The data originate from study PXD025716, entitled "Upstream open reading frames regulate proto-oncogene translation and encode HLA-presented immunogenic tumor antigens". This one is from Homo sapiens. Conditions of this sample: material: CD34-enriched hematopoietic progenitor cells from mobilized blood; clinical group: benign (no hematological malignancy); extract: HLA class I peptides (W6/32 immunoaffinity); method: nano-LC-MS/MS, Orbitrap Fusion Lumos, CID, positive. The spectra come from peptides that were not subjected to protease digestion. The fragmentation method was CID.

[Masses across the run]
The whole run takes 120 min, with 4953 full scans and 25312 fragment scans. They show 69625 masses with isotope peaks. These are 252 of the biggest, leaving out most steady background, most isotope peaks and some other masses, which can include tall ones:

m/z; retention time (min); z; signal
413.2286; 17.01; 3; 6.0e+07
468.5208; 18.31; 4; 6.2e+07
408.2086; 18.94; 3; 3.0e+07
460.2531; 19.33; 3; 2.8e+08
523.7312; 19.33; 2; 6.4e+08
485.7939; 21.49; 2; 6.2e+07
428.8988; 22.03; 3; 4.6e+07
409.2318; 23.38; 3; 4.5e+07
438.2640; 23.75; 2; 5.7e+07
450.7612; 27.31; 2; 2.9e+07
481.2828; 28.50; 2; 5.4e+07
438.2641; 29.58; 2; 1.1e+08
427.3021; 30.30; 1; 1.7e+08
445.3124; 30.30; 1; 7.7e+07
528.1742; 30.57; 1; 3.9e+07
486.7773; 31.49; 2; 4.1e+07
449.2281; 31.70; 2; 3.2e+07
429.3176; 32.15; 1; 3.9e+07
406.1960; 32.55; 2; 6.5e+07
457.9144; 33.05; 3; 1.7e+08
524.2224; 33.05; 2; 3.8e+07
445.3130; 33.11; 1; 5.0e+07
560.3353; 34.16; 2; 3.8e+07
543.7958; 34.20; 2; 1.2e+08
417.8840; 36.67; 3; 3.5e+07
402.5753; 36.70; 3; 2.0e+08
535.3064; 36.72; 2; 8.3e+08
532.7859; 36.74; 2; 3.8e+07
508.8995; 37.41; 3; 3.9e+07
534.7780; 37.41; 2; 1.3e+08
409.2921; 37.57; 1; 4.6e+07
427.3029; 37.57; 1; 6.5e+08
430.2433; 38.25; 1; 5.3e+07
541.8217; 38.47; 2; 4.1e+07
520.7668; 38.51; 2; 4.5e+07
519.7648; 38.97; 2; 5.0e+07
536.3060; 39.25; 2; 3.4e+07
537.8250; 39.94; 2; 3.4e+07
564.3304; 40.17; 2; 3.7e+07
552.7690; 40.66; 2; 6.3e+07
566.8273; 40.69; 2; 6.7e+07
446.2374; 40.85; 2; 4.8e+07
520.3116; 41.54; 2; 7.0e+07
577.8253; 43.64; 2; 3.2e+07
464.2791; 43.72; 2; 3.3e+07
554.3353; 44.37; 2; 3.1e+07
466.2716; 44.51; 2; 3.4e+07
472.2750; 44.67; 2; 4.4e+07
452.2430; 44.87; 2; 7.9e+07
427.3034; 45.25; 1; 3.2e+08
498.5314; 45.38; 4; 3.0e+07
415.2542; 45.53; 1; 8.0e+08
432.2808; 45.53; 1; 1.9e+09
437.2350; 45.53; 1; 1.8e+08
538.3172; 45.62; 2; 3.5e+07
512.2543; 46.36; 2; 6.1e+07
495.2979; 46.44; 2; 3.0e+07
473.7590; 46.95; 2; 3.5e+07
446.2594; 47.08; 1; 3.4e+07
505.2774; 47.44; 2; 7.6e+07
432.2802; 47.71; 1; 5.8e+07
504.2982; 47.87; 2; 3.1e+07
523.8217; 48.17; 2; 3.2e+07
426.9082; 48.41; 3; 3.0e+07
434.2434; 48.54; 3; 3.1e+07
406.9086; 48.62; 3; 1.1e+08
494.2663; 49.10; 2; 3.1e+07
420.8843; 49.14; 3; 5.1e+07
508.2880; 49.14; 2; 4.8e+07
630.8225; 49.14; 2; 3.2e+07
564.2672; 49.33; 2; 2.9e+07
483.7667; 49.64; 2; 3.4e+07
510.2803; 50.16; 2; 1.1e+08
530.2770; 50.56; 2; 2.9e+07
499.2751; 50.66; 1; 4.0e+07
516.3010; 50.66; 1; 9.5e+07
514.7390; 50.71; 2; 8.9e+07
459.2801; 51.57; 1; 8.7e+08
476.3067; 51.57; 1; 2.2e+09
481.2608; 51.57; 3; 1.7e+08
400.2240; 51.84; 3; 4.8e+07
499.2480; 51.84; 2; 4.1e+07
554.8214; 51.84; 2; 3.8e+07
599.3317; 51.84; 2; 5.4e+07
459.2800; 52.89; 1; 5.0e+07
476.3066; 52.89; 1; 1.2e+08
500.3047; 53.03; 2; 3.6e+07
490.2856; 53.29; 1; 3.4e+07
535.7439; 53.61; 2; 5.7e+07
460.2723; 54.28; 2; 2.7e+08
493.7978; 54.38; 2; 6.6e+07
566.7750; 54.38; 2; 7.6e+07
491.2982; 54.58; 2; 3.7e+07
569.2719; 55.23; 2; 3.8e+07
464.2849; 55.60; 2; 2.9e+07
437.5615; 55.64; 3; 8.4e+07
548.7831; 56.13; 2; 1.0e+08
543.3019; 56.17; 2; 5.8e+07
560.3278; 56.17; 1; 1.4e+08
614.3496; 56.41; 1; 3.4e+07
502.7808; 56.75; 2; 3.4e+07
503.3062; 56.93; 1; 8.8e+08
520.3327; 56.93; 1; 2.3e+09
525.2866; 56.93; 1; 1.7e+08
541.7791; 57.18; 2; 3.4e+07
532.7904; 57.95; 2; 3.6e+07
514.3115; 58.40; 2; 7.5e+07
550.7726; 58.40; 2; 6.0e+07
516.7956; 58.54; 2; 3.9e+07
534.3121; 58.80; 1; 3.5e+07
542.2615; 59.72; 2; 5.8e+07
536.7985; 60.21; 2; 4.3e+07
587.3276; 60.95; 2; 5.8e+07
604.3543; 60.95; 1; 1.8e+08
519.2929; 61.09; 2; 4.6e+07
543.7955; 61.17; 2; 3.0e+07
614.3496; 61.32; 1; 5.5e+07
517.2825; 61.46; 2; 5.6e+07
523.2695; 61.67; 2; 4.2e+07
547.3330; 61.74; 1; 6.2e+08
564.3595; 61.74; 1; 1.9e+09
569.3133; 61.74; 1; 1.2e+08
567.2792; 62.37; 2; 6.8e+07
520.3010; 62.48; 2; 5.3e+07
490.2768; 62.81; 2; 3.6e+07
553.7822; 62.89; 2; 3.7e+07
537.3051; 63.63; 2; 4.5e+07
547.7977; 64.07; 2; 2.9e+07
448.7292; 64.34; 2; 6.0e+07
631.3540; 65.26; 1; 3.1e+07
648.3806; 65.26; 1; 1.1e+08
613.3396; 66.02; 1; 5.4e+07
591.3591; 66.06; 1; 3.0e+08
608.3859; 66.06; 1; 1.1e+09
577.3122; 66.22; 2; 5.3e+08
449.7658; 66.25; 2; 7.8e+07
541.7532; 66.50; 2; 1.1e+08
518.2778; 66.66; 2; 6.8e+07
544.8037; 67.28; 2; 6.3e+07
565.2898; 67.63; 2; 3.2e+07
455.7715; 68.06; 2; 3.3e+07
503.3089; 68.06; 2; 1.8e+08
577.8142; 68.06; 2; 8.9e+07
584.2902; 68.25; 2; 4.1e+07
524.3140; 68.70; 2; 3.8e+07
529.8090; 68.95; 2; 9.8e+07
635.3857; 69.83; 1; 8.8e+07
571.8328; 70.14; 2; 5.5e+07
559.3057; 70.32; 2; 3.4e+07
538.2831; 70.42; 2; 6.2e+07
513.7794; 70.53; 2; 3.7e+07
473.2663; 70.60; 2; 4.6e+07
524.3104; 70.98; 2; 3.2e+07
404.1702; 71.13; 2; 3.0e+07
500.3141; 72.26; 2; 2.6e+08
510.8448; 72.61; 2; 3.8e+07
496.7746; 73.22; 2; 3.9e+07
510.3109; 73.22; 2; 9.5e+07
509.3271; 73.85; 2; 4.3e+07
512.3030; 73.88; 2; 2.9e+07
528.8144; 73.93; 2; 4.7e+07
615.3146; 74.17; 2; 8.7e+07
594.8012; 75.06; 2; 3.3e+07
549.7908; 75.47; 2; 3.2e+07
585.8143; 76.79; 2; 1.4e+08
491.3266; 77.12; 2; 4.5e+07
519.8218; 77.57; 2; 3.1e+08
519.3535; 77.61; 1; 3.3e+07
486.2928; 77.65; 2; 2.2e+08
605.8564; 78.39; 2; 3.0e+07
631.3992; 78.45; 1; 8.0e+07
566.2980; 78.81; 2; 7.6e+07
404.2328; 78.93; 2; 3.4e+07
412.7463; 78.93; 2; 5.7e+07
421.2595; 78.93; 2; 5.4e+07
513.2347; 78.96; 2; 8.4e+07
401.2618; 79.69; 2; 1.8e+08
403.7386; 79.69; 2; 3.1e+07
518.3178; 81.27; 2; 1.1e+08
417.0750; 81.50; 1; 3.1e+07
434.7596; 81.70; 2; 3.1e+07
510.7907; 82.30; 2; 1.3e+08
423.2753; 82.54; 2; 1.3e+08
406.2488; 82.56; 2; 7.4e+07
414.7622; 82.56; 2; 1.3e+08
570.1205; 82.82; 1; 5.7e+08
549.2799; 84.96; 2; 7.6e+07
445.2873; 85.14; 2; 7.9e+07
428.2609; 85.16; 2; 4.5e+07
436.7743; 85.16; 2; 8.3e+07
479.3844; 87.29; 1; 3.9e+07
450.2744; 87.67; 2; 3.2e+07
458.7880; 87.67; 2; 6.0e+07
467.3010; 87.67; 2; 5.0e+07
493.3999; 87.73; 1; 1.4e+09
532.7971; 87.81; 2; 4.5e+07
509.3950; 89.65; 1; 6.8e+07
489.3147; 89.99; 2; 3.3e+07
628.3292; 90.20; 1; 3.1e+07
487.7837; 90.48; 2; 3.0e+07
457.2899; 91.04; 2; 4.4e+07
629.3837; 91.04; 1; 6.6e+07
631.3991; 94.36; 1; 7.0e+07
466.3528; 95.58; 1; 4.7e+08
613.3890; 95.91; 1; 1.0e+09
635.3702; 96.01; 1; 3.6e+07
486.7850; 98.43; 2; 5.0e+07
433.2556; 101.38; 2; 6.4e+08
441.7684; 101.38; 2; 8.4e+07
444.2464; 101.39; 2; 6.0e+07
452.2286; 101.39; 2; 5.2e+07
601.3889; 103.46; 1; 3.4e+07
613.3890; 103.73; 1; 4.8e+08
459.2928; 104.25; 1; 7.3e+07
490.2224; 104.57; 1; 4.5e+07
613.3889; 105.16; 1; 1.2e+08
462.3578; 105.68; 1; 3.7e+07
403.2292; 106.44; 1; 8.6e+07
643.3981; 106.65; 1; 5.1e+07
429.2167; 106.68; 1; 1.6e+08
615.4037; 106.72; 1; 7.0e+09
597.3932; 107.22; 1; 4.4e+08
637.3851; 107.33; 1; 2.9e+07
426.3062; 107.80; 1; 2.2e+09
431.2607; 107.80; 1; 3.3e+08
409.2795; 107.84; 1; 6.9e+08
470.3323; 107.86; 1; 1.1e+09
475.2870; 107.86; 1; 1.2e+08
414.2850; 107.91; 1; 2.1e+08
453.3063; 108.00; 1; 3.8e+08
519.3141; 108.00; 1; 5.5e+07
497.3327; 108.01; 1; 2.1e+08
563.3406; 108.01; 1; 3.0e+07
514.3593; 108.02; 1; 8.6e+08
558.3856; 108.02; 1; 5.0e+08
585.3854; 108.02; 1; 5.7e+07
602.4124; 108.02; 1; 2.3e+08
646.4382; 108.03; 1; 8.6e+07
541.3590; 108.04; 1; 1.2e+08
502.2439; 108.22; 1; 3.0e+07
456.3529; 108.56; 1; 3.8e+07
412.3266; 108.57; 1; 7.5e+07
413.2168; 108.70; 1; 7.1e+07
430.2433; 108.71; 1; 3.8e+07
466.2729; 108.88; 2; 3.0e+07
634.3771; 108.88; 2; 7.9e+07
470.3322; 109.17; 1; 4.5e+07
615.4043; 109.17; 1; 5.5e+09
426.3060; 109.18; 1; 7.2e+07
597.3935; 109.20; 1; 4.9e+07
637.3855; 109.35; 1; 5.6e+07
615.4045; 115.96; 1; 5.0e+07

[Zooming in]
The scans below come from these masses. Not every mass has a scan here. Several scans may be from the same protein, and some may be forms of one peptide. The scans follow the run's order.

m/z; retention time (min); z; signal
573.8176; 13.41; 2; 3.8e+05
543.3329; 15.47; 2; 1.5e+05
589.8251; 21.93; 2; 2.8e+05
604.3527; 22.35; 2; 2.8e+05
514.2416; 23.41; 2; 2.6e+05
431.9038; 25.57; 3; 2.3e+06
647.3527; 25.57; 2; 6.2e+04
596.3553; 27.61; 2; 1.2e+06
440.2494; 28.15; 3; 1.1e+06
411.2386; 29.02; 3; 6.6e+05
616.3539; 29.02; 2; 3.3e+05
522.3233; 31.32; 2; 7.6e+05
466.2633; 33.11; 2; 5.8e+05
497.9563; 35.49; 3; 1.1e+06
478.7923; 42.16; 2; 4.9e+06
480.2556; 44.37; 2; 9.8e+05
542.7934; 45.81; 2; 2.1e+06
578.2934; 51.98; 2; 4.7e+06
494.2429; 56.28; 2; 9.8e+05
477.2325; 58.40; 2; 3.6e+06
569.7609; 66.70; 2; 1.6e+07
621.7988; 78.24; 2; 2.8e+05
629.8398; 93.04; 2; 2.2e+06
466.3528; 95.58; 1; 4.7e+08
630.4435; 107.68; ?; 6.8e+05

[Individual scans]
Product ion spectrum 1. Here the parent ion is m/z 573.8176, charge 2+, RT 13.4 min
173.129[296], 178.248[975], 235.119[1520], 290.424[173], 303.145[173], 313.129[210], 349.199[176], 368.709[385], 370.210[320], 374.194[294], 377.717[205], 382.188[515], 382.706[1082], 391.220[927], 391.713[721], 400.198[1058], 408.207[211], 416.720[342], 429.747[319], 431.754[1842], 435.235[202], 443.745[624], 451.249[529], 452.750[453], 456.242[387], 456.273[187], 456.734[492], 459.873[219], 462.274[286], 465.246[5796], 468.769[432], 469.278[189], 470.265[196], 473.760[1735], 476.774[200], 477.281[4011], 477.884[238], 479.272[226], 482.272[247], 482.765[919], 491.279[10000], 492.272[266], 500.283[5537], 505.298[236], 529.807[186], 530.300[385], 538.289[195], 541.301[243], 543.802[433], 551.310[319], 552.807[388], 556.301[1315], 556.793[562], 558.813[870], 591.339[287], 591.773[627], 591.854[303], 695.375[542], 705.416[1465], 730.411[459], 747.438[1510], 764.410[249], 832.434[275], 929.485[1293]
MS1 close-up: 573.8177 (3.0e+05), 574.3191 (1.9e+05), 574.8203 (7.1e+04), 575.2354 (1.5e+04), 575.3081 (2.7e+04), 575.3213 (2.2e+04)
Labelled peaks: 303.15: y2 +HF, 400.20: y3 +P, 556.30: y4 +R, 473.76: y7^2+ +PHR, 530.30: y8^2+ +L, 435.24: b4, 591.34: b5 +R, 747.44: b6 +R, 491.28: b8^2+ +PH, 382.19: y3-H2O, 538.29: y4-H2O, 695.38: y5-NH3, 832.43: y6-NH3, 416.72: y6-NH3^2+, 929.49: y7-NH3, 465.25: y7-NH3^2+, 730.41: b6-NH3, 482.27: b8-H2O^2+, 482.77: b8-NH3^2+, 173.13: a2, 235.12: PH internal, 391.22: PHR internal
Best match: SLPHRRPHF, high, 99%

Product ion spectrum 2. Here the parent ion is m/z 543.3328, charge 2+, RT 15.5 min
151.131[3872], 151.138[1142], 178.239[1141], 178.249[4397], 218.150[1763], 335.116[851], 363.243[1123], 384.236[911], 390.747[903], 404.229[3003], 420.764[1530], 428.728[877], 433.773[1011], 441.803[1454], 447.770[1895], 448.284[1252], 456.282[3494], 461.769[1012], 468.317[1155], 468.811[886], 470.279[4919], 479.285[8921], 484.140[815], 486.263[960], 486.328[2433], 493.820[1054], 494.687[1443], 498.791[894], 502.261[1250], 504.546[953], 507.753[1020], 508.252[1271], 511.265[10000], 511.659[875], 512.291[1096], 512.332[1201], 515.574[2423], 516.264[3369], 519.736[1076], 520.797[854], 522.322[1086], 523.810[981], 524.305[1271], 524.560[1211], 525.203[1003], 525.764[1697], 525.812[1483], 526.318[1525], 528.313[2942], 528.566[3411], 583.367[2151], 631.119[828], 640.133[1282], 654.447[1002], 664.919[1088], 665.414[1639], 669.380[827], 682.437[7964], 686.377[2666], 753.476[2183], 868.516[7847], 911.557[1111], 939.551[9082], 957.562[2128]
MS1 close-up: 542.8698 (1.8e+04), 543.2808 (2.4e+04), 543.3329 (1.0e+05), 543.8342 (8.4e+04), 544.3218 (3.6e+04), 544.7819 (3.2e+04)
Labelled peaks: 218.15: y2 +AK, 404.23: y3 +W, 384.24: b3 +RLN, 512.33: b4 +K, 583.37: b5 +A, 682.44: b6 +V, 868.52: b7 +W, 939.55: b8 +A, 470.28: b8^2+, 665.41: b6-NH3, 461.77: b8-NH3^2+, 911.56: a8
Best match: RLNKAVWAK, high, 99%

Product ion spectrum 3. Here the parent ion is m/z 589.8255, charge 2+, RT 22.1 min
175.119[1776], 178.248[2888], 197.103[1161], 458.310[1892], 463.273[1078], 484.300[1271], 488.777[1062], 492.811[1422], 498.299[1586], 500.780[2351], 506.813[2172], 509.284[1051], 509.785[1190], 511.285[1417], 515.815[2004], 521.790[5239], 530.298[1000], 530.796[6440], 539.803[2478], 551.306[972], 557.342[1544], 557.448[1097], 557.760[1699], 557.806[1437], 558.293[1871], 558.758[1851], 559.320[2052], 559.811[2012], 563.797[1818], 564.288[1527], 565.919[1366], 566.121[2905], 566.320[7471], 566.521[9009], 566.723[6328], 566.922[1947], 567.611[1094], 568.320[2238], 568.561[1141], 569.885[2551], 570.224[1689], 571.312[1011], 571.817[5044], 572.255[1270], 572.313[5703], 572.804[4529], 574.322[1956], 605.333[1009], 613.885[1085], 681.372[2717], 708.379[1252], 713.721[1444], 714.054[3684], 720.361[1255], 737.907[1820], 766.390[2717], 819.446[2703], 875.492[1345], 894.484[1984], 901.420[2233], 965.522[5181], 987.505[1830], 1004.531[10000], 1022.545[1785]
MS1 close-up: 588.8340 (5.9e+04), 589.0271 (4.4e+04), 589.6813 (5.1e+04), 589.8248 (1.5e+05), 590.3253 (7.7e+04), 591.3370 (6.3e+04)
Labelled peaks: 175.12: y1 +R, 766.39: y5, 894.48: y6 +K, 965.52: y7 +A, 875.49: b7, 1004.53: b8 +E, 197.10: b2-NH3, 987.51: b8-NH3
Best match: GRAKYWLER, high, 99%

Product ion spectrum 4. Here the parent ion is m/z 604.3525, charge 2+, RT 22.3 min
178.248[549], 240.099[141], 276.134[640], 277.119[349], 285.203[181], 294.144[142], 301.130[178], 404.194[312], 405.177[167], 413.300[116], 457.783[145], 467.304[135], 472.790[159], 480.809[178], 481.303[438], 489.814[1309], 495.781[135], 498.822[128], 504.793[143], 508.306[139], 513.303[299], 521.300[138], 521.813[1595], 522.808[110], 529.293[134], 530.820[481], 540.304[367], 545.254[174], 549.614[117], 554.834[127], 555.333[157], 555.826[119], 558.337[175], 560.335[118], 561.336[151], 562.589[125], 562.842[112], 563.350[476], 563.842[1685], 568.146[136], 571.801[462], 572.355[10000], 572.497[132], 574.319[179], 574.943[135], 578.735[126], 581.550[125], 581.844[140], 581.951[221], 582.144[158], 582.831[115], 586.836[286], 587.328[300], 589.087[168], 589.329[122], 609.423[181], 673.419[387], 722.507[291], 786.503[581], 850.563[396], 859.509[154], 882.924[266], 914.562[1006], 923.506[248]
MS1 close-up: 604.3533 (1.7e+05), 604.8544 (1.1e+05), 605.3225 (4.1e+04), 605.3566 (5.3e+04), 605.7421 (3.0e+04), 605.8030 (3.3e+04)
Labelled peaks: 294.14: y2 +QF, 923.51: y7, 540.30: y8^2+ +R, 285.20: b2 +KR, 413.30: b3 +K, 560.34: b4 +M(ox), 673.42: b5 +I, 786.50: b6 +L, 914.56: b7 +Q, 457.78: b7^2+, 521.81: b8^2+ +Q, 276.13: y2-H2O, 277.12: y2-NH3, 404.19: y3-H2O, 405.18: y3-NH3, 859.51: y7-CH4SO, 508.31: y8-CH4SO^2+, 609.42: b5-CH4SO, 722.51: b6-CH4SO, 850.56: b7-CH4SO, 513.30: b8-NH3^2+, 572.36: precursor-CH4SO^2+
Best match: KRKM(ox)ILQQF, high, 99%

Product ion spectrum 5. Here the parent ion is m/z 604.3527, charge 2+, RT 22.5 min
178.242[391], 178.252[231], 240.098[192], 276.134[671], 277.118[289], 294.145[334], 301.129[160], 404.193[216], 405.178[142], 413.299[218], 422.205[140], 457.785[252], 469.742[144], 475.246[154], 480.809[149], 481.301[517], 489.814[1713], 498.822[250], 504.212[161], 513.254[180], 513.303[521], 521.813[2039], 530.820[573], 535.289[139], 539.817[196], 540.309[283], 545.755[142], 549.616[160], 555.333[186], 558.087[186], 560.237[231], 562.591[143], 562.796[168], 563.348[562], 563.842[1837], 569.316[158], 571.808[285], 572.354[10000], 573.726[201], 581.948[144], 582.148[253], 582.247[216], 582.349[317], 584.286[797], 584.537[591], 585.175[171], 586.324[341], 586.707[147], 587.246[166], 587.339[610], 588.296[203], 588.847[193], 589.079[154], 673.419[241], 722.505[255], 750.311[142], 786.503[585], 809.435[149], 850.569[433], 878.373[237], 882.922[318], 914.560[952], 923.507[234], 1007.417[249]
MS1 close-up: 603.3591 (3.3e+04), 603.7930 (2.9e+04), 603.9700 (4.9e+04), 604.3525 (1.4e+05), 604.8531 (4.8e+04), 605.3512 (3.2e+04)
Same precursor as scan 4 and at about the same time. The peaks in common include scan 4's b5, b6, b7, b7^2+, b8^2+, y2, y7 and y8^2+.
Labelled peaks: 294.15: y2 +QF, 422.21: y3 +Q, 535.29: y4 +L, 923.51: y7 +KM(ox)I, 540.31: y8^2+ +R, 413.30: b3 +KRK, 673.42: b5 +M(ox)I, 786.50: b6 +L, 914.56: b7 +Q, 457.79: b7^2+, 521.81: b8^2+ +Q, 276.13: y2-H2O, 277.12: y2-NH3, 404.19: y3-H2O, 405.18: y3-NH3, 722.51: b6-CH4SO, 850.57: b7-CH4SO, 513.30: b8-NH3^2+, 572.35: precursor-CH4SO^2+
Best match: KRKM(ox)ILQQF, high, 99%

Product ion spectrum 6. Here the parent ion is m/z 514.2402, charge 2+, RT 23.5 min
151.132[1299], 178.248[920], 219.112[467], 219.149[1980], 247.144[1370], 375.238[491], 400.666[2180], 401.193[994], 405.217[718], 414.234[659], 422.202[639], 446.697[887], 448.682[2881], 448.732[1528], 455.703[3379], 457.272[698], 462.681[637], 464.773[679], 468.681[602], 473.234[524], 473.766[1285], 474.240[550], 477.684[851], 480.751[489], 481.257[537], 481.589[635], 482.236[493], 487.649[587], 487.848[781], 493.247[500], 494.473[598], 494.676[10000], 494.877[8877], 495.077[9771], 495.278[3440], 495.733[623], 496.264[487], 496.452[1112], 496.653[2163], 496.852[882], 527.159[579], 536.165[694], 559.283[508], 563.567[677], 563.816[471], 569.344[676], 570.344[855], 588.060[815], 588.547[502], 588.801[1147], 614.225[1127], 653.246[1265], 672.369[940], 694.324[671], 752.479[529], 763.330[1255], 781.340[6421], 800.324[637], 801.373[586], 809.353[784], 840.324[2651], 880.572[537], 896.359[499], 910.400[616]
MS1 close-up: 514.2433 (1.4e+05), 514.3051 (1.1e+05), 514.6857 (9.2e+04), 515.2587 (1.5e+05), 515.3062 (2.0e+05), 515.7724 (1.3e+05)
Labelled peaks: 653.25: y6, 781.34: y7 +K, 247.14: b2 +FV, 375.24: b3 +K, 694.32: b6 +DGM(ox), 809.35: b7 +D, 910.40: b8 +T, 455.70: b8^2+, 763.33: y7-H2O, 446.70: b8-H2O^2+, 219.15: a2
Best match: FVKDGM(ox)DTV, fairly high, 95%

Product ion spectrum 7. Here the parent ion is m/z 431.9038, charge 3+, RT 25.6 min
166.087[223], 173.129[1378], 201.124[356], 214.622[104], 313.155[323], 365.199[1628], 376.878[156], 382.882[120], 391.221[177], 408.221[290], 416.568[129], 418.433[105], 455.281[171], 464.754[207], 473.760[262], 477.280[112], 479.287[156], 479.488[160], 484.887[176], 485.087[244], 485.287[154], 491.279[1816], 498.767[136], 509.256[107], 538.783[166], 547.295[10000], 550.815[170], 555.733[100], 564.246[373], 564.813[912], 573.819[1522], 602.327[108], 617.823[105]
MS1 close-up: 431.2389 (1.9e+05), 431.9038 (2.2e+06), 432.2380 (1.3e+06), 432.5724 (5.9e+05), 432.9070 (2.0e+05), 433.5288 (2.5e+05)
Labelled peaks: 166.09: y1 +F, 313.16: y2 +F, 498.77: y7^2+, 547.30: y8^2+ +P, 365.20: y8^3+, 201.12: b2 +SL, 491.28: b8^2+, 564.81: b9^2+ +F, 538.78: y8-NH3^2+, 173.13: a2, 391.22: PHR internal
Best match: SLPHRRPHFF, fairly high, 90%

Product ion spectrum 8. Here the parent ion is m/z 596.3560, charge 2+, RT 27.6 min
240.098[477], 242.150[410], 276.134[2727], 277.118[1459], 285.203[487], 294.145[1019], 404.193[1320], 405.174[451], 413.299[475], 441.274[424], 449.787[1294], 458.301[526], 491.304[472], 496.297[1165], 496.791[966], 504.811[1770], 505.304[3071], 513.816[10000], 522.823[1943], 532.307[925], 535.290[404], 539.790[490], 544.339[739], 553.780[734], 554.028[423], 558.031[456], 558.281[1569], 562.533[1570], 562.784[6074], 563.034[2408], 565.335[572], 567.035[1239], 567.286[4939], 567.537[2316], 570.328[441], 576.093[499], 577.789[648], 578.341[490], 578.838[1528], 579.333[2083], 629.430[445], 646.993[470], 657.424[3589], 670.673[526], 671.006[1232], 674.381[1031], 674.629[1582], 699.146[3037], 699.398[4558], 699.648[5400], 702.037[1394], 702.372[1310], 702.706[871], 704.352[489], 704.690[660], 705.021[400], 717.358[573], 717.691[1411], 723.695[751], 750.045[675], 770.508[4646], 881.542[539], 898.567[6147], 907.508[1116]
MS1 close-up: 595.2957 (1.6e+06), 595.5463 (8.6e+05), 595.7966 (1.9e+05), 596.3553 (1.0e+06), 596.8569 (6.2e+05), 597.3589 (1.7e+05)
Against scan 4, this peptide measures about 15.99 Da lighter. The peaks in common include scan 4's b2, b3 and y2. Shifted by that mass, divided by the ion's charge: scan 4's b4 to 544.34, b5 to 657.42, b6 to 770.51, b7 to 898.57, b7^2+ to 449.79.
Labelled peaks: 294.15: y2 +QF, 535.29: y4 +LQ, 907.51: y7 +KMI, 532.31: y8^2+ +R, 285.20: b2 +KR, 413.30: b3 +K, 544.34: b4 +M, 657.42: b5 +I, 770.51: b6 +L, 898.57: b7 +Q, 449.79: b7^2+, 513.82: b8^2+ +Q, 276.13: y2-H2O, 277.12: y2-NH3, 404.19: y3-H2O, 405.17: y3-NH3, 881.54: b7-NH3, 441.27: b7-NH3^2+, 504.81: b8-H2O^2+, 505.30: b8-NH3^2+, 629.43: a5
Best match: KRKMILQQF, high, 99%

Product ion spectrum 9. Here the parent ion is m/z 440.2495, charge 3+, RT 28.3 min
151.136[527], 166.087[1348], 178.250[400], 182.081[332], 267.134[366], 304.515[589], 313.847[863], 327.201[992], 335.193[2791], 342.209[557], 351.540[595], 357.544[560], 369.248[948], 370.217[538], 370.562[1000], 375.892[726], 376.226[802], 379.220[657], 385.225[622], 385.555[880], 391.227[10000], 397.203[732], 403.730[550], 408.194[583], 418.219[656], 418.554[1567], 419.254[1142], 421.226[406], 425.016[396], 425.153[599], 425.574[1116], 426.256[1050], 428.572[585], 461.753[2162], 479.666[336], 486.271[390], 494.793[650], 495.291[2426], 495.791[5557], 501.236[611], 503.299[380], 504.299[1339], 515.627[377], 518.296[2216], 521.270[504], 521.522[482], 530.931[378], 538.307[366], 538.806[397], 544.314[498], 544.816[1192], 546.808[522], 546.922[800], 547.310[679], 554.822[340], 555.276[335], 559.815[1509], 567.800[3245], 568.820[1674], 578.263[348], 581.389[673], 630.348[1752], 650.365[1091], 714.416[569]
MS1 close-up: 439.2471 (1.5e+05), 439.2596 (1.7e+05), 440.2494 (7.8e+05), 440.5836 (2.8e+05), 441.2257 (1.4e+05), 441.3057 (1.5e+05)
Labelled peaks: 166.09: y1 +F, 267.13: y2 +T, 650.37: y5 +RNL, 335.19: b5^2+, 461.75: b7-NH3^2+, 518.30: b8-NH3^2+, 568.82: b9-NH3^2+
Best match: RRQLDRNLTF, fairly high, 90%

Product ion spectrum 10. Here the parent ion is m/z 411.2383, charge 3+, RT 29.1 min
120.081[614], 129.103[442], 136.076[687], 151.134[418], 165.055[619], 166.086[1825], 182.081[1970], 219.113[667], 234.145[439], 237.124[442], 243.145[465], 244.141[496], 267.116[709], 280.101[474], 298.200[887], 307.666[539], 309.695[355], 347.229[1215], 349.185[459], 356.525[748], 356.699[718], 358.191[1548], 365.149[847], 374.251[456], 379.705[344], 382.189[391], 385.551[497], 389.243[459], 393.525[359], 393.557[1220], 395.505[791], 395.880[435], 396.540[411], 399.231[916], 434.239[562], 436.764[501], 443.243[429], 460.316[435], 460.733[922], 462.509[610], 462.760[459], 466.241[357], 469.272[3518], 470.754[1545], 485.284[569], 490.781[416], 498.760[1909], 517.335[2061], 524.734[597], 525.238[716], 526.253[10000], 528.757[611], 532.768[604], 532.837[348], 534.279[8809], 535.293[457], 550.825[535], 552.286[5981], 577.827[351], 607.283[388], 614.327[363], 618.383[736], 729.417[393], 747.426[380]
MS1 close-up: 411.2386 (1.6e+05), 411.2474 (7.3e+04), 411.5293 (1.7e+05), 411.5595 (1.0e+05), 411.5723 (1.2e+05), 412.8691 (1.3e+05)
Labelled peaks: 234.15: y2 +SK, 347.23: y3 +L, 460.32: y4 +L, 517.34: y5 +G, 618.38: y6 +T, 309.70: y6^2+, 747.43: y7 +E, 244.14: b2 +SR, 485.28: b4 +LQ, 243.15: b4^2+, 614.33: b5 +E, 307.67: b5^2+, 358.19: b6^2+ +T, 443.24: b8^2+ +GL, 129.10: y1-H2O, 729.42: y7-H2O, 349.19: b6-H2O^2+, 434.24: b8-H2O^2+, 490.78: b9-H2O^2+
Best match: SRLQETGLLSK, high, 99%

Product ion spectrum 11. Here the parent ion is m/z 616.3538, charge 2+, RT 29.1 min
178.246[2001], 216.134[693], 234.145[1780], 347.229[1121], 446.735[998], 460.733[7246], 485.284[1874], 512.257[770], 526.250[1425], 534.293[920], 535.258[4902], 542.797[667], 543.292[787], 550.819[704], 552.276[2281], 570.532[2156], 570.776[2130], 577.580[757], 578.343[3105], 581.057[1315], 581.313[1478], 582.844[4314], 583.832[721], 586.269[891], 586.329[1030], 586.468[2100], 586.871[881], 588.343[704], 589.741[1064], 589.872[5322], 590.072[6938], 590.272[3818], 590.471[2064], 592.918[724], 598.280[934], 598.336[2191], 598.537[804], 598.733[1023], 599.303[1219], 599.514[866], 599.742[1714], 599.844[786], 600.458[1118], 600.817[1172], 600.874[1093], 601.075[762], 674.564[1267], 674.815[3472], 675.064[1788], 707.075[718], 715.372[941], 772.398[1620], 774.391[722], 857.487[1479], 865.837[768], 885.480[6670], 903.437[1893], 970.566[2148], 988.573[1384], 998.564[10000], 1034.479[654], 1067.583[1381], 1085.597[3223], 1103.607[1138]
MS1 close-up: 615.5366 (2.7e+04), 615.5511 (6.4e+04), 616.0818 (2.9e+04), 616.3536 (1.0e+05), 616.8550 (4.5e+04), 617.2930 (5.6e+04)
The same neutral mass as scan 10, at another charge and at about the same time. Recurring here: scan 10's b4, y2 and y3.
Labelled peaks: 234.15: y2 +SK, 347.23: y3 +L, 988.57: y9, 485.28: b4, 715.37: b6 +ET, 772.40: b7 +G, 885.48: b8 +L, 998.56: b9 +L, 1085.60: b10 +S, 216.13: y2-H2O, 970.57: y9-H2O, 1067.58: b10-H2O, 534.29: b10-H2O^2+, 857.49: a8
Best match: SRLQETGLLSK, high, 99%

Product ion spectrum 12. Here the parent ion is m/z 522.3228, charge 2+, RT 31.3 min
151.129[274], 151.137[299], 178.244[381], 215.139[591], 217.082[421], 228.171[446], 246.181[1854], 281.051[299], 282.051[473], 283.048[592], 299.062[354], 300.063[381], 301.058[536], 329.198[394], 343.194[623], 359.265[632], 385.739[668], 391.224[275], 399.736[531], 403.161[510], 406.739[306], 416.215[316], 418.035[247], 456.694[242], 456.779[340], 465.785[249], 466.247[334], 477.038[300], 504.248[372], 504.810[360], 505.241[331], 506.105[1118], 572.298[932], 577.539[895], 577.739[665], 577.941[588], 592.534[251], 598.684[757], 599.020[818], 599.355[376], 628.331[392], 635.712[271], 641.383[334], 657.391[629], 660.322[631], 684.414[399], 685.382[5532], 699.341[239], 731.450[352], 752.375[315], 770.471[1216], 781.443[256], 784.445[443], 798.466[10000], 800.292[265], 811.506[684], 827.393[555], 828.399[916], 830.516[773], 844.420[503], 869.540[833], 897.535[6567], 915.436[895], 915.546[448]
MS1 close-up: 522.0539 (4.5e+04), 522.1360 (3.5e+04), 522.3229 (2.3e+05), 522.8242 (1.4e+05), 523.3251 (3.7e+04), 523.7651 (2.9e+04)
Labelled peaks: 246.18: y2 +VK, 359.27: y3 +I, 731.45: y6 +MQI, 830.52: y7 +V, 572.30: b5, 685.38: b6 +I, 343.19: b6^2+, 798.47: b7 +I, 399.74: b7^2+, 897.54: b8 +V, 228.17: y2-H2O, 781.44: b7-NH3, 391.22: b7-NH3^2+, 657.39: a6, 770.47: a7, 869.54: a8
Best match: GRVMQIIVK, high, 99%

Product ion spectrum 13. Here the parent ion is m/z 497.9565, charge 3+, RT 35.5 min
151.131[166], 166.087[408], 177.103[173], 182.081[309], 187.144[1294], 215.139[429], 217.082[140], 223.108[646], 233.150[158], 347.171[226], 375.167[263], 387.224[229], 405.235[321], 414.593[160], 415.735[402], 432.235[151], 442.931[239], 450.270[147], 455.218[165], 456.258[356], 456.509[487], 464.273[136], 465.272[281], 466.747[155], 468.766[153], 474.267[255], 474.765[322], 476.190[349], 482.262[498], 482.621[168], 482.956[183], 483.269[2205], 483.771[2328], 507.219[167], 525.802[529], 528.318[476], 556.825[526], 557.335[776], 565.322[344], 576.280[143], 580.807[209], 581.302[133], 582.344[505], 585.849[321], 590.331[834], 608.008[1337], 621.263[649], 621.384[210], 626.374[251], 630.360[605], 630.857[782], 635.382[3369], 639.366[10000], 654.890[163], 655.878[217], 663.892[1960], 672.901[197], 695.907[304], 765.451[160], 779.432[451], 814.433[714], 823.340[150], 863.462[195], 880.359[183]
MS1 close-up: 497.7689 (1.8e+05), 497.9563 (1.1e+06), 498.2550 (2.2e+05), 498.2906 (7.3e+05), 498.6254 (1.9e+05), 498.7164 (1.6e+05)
Labelled peaks: 166.09: y1 +F, 223.11: y2 +G, 525.80: y9^2+, 582.34: y10^2+ +I, 639.37: y11^2+ +N, 695.91: y12^2+ +I, 464.27: y12^3+, 215.14: b2 +TI, 557.34: b9^2+, 585.85: b10^2+ +G, 635.38: b11^2+ +V, 663.89: b12^2+ +G, 630.86: y11-NH3^2+, 626.37: b11-H2O^2+, 654.89: b12-H2O^2+, 187.14: a2
Best match: TINIHKRIHGVGF, high, 98%

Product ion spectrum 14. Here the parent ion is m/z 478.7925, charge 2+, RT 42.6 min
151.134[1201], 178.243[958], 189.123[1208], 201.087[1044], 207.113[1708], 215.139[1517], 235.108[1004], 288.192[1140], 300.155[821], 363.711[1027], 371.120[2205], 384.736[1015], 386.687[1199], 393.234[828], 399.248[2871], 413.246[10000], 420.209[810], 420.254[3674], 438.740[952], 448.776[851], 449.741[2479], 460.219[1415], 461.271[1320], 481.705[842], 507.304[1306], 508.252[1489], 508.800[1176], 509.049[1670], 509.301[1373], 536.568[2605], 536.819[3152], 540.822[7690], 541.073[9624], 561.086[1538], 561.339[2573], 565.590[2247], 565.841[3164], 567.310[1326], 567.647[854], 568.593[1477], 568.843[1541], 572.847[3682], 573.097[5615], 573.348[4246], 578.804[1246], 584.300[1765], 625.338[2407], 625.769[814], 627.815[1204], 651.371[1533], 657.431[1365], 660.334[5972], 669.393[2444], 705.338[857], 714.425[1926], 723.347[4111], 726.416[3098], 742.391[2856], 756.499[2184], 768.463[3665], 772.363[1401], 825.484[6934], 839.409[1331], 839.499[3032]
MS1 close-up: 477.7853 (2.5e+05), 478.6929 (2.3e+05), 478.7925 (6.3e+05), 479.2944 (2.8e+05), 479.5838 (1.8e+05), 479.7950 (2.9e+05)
Labelled peaks: 657.43: y6, 756.50: y7 +V, 201.09: b2 +AE, 300.16: b3 +V, 726.42: b7, 363.71: b7^2+, 825.48: b8 +V, 413.25: b8^2+
Best match: AEVAKNLVL, fairly high, 95%
Probable second peptide in the scan: KINEAIVAV (2+), giving 189.12: y2, 288.19: y3, 669.39: b6, 768.46: b7, 839.50: b8

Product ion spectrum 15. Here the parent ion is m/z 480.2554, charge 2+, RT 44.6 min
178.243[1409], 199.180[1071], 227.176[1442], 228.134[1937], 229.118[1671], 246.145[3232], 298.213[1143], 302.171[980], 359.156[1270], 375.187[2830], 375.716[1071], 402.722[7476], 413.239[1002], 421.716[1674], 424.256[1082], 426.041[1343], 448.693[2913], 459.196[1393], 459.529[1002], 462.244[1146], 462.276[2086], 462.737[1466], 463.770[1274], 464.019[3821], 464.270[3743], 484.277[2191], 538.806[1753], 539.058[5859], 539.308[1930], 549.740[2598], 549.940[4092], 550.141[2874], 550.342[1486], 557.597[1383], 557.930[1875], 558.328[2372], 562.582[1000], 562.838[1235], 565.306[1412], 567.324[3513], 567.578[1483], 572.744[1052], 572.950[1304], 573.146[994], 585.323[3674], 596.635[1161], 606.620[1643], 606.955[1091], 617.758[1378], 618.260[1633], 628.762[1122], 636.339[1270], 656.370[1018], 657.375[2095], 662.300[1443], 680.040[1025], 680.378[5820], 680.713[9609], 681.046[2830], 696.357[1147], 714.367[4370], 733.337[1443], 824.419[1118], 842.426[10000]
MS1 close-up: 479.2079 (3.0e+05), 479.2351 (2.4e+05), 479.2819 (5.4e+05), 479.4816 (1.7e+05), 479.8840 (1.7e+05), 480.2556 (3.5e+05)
Labelled peaks: 246.15: y2 +QV, 375.19: y3 +E, 662.30: y6 +DAT, 733.34: y7 +A, 227.18: b2 +IL, 298.21: b3 +A, 413.24: b4 +D, 484.28: b5 +A, 585.32: b6 +T, 714.37: b7 +E, 842.43: b8 +Q, 228.13: y2-H2O, 229.12: y2-NH3, 696.36: b7-H2O, 824.42: b8-H2O, 199.18: a2, 359.16: TEQ internal
Best match: ILADATEQV, high, 99%

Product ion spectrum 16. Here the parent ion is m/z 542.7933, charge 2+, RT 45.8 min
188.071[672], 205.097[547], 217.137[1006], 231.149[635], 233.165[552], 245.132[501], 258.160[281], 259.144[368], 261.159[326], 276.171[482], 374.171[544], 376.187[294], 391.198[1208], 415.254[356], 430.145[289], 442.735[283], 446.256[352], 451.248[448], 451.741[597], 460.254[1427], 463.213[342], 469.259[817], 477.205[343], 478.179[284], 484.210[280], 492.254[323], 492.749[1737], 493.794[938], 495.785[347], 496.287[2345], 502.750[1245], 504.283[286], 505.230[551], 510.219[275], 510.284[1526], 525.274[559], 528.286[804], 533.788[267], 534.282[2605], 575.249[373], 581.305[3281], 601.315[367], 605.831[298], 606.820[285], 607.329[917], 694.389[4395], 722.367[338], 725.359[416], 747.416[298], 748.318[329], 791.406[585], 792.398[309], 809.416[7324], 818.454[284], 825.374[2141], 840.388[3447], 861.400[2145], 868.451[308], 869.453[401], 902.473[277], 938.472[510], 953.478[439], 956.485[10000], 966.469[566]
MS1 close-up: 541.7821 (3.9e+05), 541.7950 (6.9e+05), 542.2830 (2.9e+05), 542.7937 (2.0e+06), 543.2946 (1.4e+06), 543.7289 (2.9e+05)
Labelled peaks: 581.31: y5, 694.39: y6 +L, 809.42: y7 +D, 956.49: y8 +F, 276.17: b2 +KF, 391.20: b3 +D, 504.28: b4 +L, 747.42: b6 +SR, 818.45: b7 +A, 460.25: b8^2+ +T, 791.41: y7-H2O, 938.47: y8-H2O, 258.16: b2-H2O, 259.14: b2-NH3, 374.17: b3-NH3, 902.47: b8-NH3, 451.25: b8-H2O^2+, 451.74: b8-NH3^2+, 533.79: precursor-H2O^2+, 534.28: precursor-NH3^2+, 376.19: FDL internal
Best match: KFDLSRATF, high, 99%

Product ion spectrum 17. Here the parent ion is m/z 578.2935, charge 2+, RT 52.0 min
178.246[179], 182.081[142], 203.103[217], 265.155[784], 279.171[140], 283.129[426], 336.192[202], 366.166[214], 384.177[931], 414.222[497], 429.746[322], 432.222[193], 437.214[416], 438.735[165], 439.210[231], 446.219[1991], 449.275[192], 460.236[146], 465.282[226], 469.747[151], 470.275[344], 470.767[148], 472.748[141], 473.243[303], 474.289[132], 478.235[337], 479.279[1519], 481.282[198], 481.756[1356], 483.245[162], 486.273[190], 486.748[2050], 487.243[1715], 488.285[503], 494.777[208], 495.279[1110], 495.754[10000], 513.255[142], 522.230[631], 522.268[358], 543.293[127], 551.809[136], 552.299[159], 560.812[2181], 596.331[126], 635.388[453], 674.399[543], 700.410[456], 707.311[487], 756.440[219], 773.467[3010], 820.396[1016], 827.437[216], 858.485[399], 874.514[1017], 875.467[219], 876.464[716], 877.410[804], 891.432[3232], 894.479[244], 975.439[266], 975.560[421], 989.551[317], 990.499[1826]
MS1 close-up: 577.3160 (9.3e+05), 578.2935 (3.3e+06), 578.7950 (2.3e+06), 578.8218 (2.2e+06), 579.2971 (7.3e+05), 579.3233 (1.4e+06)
Labelled peaks: 265.16: y2 +VF, 336.19: y3 +A, 449.28: y4 +I, 522.23: b4, 707.31: b6 +GQ, 820.40: b7 +I, 891.43: b8 +A, 446.22: b8^2+, 990.50: b9 +V, 495.75: b9^2+, 437.21: b8-H2O^2+, 486.75: b9-H2O^2+, 487.24: b9-NH3^2+
Best match: SRYDGQIAVF, high, 99%
Probable second peptide in the scan: QRIYLVTTY (2+), giving 182.08: y1, 283.13: y2, 384.18: y3, 483.25: y4, 596.33: y5, 674.40: b5, 773.47: b6, 874.51: b7, 975.56: b8

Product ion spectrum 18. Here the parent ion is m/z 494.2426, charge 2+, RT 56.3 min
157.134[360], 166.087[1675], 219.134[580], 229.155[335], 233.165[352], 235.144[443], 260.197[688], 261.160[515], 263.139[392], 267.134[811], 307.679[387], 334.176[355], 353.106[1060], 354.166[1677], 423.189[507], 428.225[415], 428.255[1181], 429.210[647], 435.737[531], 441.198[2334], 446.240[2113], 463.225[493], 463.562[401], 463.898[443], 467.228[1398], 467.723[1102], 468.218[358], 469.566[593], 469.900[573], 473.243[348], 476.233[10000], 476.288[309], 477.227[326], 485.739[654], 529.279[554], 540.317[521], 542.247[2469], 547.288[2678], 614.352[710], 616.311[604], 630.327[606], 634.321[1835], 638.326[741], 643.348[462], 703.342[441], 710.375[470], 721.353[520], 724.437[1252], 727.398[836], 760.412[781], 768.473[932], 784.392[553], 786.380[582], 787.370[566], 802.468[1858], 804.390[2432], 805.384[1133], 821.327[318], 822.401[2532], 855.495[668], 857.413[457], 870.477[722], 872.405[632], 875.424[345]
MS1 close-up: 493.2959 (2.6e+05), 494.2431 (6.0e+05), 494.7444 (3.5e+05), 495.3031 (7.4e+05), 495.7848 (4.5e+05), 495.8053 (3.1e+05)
Labelled peaks: 166.09: y1 +F, 267.13: y2 +T, 354.17: y3 +S, 441.20: y4 +S, 542.25: y5 +T, 261.16: b2 +IF, 446.24: b4 +GQ, 547.29: b5 +T, 634.32: b6 +S, 721.35: b7 +S, 822.40: b8 +T, 423.19: y4-H2O, 428.23: b4-H2O, 429.21: b4-NH3, 529.28: b5-H2O, 616.31: b6-H2O, 703.34: b7-H2O, 804.39: b8-H2O, 233.17: a2
Best match: IFGQTSSTF, high, 99%

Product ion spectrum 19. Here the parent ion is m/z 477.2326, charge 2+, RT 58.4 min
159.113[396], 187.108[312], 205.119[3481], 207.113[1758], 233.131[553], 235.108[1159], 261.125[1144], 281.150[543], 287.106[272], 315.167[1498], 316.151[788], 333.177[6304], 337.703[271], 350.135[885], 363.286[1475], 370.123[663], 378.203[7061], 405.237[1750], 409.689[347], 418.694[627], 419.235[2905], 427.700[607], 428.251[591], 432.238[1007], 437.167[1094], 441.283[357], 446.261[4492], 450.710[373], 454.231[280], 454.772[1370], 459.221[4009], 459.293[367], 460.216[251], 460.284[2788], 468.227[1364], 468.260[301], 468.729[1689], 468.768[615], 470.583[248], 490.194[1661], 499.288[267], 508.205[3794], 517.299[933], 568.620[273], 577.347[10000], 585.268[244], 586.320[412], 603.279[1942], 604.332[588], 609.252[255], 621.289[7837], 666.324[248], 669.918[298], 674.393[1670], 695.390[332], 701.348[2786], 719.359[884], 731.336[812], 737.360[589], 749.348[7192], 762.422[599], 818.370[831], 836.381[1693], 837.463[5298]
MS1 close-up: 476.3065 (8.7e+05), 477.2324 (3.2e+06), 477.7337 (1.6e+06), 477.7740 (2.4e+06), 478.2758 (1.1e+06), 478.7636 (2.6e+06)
Labelled peaks: 205.12: y2 +SV, 333.18: y3 +Q, 446.26: y4 +L, 517.30: y5 +A, 604.33: y6 +S, 719.36: y7 +D, 235.11: b2 +SF, 350.14: b3 +D, 437.17: b4 +S, 508.21: b5 +A, 621.29: b6 +L, 749.35: b7 +Q, 836.38: b8 +S, 187.11: y2-H2O, 315.17: y3-H2O, 316.15: y3-NH3, 428.25: y4-H2O, 499.29: y5-H2O, 586.32: y6-H2O, 701.35: y7-H2O, 490.19: b5-H2O, 603.28: b6-H2O, 731.34: b7-H2O, 818.37: b8-H2O, 207.11: a2, 468.23: precursor-H2O^2+
Best match: SFDSALQSV, high, 99%

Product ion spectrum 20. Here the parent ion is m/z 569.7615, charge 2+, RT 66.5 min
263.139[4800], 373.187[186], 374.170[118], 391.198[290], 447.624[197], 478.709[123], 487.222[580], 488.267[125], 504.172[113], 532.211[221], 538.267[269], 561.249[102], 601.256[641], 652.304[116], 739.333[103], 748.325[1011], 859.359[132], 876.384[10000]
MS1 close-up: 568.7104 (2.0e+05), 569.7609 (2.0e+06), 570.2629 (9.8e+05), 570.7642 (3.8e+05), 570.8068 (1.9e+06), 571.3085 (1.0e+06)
Labelled peaks: 263.14: y2 +PF, 391.20: y3 +Q, 538.27: y4 +F, 601.26: b5, 748.33: b6 +F, 876.38: b7 +Q, 487.22: b8^2+ +P, 373.19: y3-H2O, 374.17: y3-NH3, 859.36: b7-NH3, 478.71: b8-NH3^2+, 561.25: precursor-NH3^2+
Best match: NFHAMFQPF, high, 99%

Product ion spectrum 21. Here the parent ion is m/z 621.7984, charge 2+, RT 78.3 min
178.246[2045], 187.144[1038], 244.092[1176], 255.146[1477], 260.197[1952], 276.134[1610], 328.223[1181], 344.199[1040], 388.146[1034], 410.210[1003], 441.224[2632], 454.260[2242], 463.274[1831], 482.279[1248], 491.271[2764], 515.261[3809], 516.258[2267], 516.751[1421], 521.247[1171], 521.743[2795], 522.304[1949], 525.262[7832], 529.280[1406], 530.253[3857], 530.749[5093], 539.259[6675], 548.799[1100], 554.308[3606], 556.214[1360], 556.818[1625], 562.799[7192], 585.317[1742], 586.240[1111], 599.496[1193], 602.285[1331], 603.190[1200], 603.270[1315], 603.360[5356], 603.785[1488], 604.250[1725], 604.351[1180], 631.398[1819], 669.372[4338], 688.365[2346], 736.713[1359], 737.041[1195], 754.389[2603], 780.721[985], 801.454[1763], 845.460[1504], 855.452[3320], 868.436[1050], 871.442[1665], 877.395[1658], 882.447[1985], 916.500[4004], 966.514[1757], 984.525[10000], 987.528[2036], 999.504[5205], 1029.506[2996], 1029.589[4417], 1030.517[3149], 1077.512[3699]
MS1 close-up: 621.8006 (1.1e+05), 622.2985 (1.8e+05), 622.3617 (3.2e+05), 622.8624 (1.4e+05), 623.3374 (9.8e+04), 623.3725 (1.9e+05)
Labelled peaks: 522.30: y4, 669.37: y5 +F, 855.45: y6 +W, 999.50: y8 +GS, 244.09: b2 +NE, 388.15: b4 +GS, 877.40: b7 +WFR, 1077.51: b9 +SL, 539.26: b9^2+, 556.21: b5-H2O, 530.25: b9-H2O^2+, 530.75: b9-NH3^2+
Best match: NEGSWFRSLF, high, 99%
Probable second peptide in the scan: TLLADDLEIKL (2+), giving 260.20: y2, 328.22: b3, 845.46: y7, 871.44: b8, 916.50: y8, 984.53: b9, 1029.59: y9

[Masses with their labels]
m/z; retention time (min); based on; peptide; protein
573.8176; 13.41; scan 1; SLPHRRPHF; CLU
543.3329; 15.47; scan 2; RLNKAVWAK; RPL31
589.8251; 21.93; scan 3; GRAKYWLER; RANBP2
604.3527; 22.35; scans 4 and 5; KRKM(ox)ILQQF; MCM2
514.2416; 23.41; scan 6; FVKDGM(ox)DTV; RANBP2
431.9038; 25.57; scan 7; SLPHRRPHFF; CLU
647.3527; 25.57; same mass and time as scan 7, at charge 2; SLPHRRPHFF; CLU
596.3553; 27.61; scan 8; KRKMILQQF; MCM2
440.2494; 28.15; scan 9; RRQLDRNLTF; CYBB
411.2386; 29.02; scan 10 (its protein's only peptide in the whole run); SRLQETGLLSK; HDAC5 (rests on one peptide)
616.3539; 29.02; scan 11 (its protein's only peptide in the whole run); SRLQETGLLSK; HDAC5 (rests on one peptide)
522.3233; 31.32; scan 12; GRVMQIIVK; PRKCQ
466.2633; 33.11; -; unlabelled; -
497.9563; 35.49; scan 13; TINIHKRIHGVGF; RPL31
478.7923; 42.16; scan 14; AEVAKNLVL; UBA7
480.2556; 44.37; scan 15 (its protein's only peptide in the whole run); ILADATEQV; API5 (rests on one peptide)
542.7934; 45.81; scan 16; KFDLSRATF; PRKCQ
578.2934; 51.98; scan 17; SRYDGQIAVF; UBA7
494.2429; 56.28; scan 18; IFGQTSSTF; RANBP2 (or a close relative)
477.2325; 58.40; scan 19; SFDSALQSV; RANBP2
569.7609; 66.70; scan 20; NFHAMFQPF; CLU
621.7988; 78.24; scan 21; NEGSWFRSLF; NIPSNAP1
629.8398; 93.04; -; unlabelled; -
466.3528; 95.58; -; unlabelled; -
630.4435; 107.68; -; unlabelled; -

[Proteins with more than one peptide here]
- Scans 1, 7 and 20: 3 peptides of Clusterin (CLU, P10909). These scans cover residues 210-219 and 239-247 of its 449 residues.
- Scans 2 and 13: 2 peptides of Large ribosomal subunit protein eL31 (RPL31, P62899). These scans cover residues 26-38 and 67-75 of its 125 residues.
- Scans 3, 6, 18 and 19: 4 peptides of E3 SUMO-protein ligase RanBP2 (RANBP2, P49792). These scans cover residues 112-120, 261-269, 1937-1945 and 3191-3199 of its 3224 residues. 1 of the peptides could also come from a close relative.
- Scans 12 and 16: 2 peptides of Protein kinase C theta type (PRKCQ, Q04759). These scans cover residues 67-75 and 475-483 of its 706 residues.
- Scans 14 and 17: 2 peptides of Ubiquitin-like modifier-activating enzyme 7 (UBA7, P41226). These scans cover residues 45-53 and 413-422 of its 1012 residues.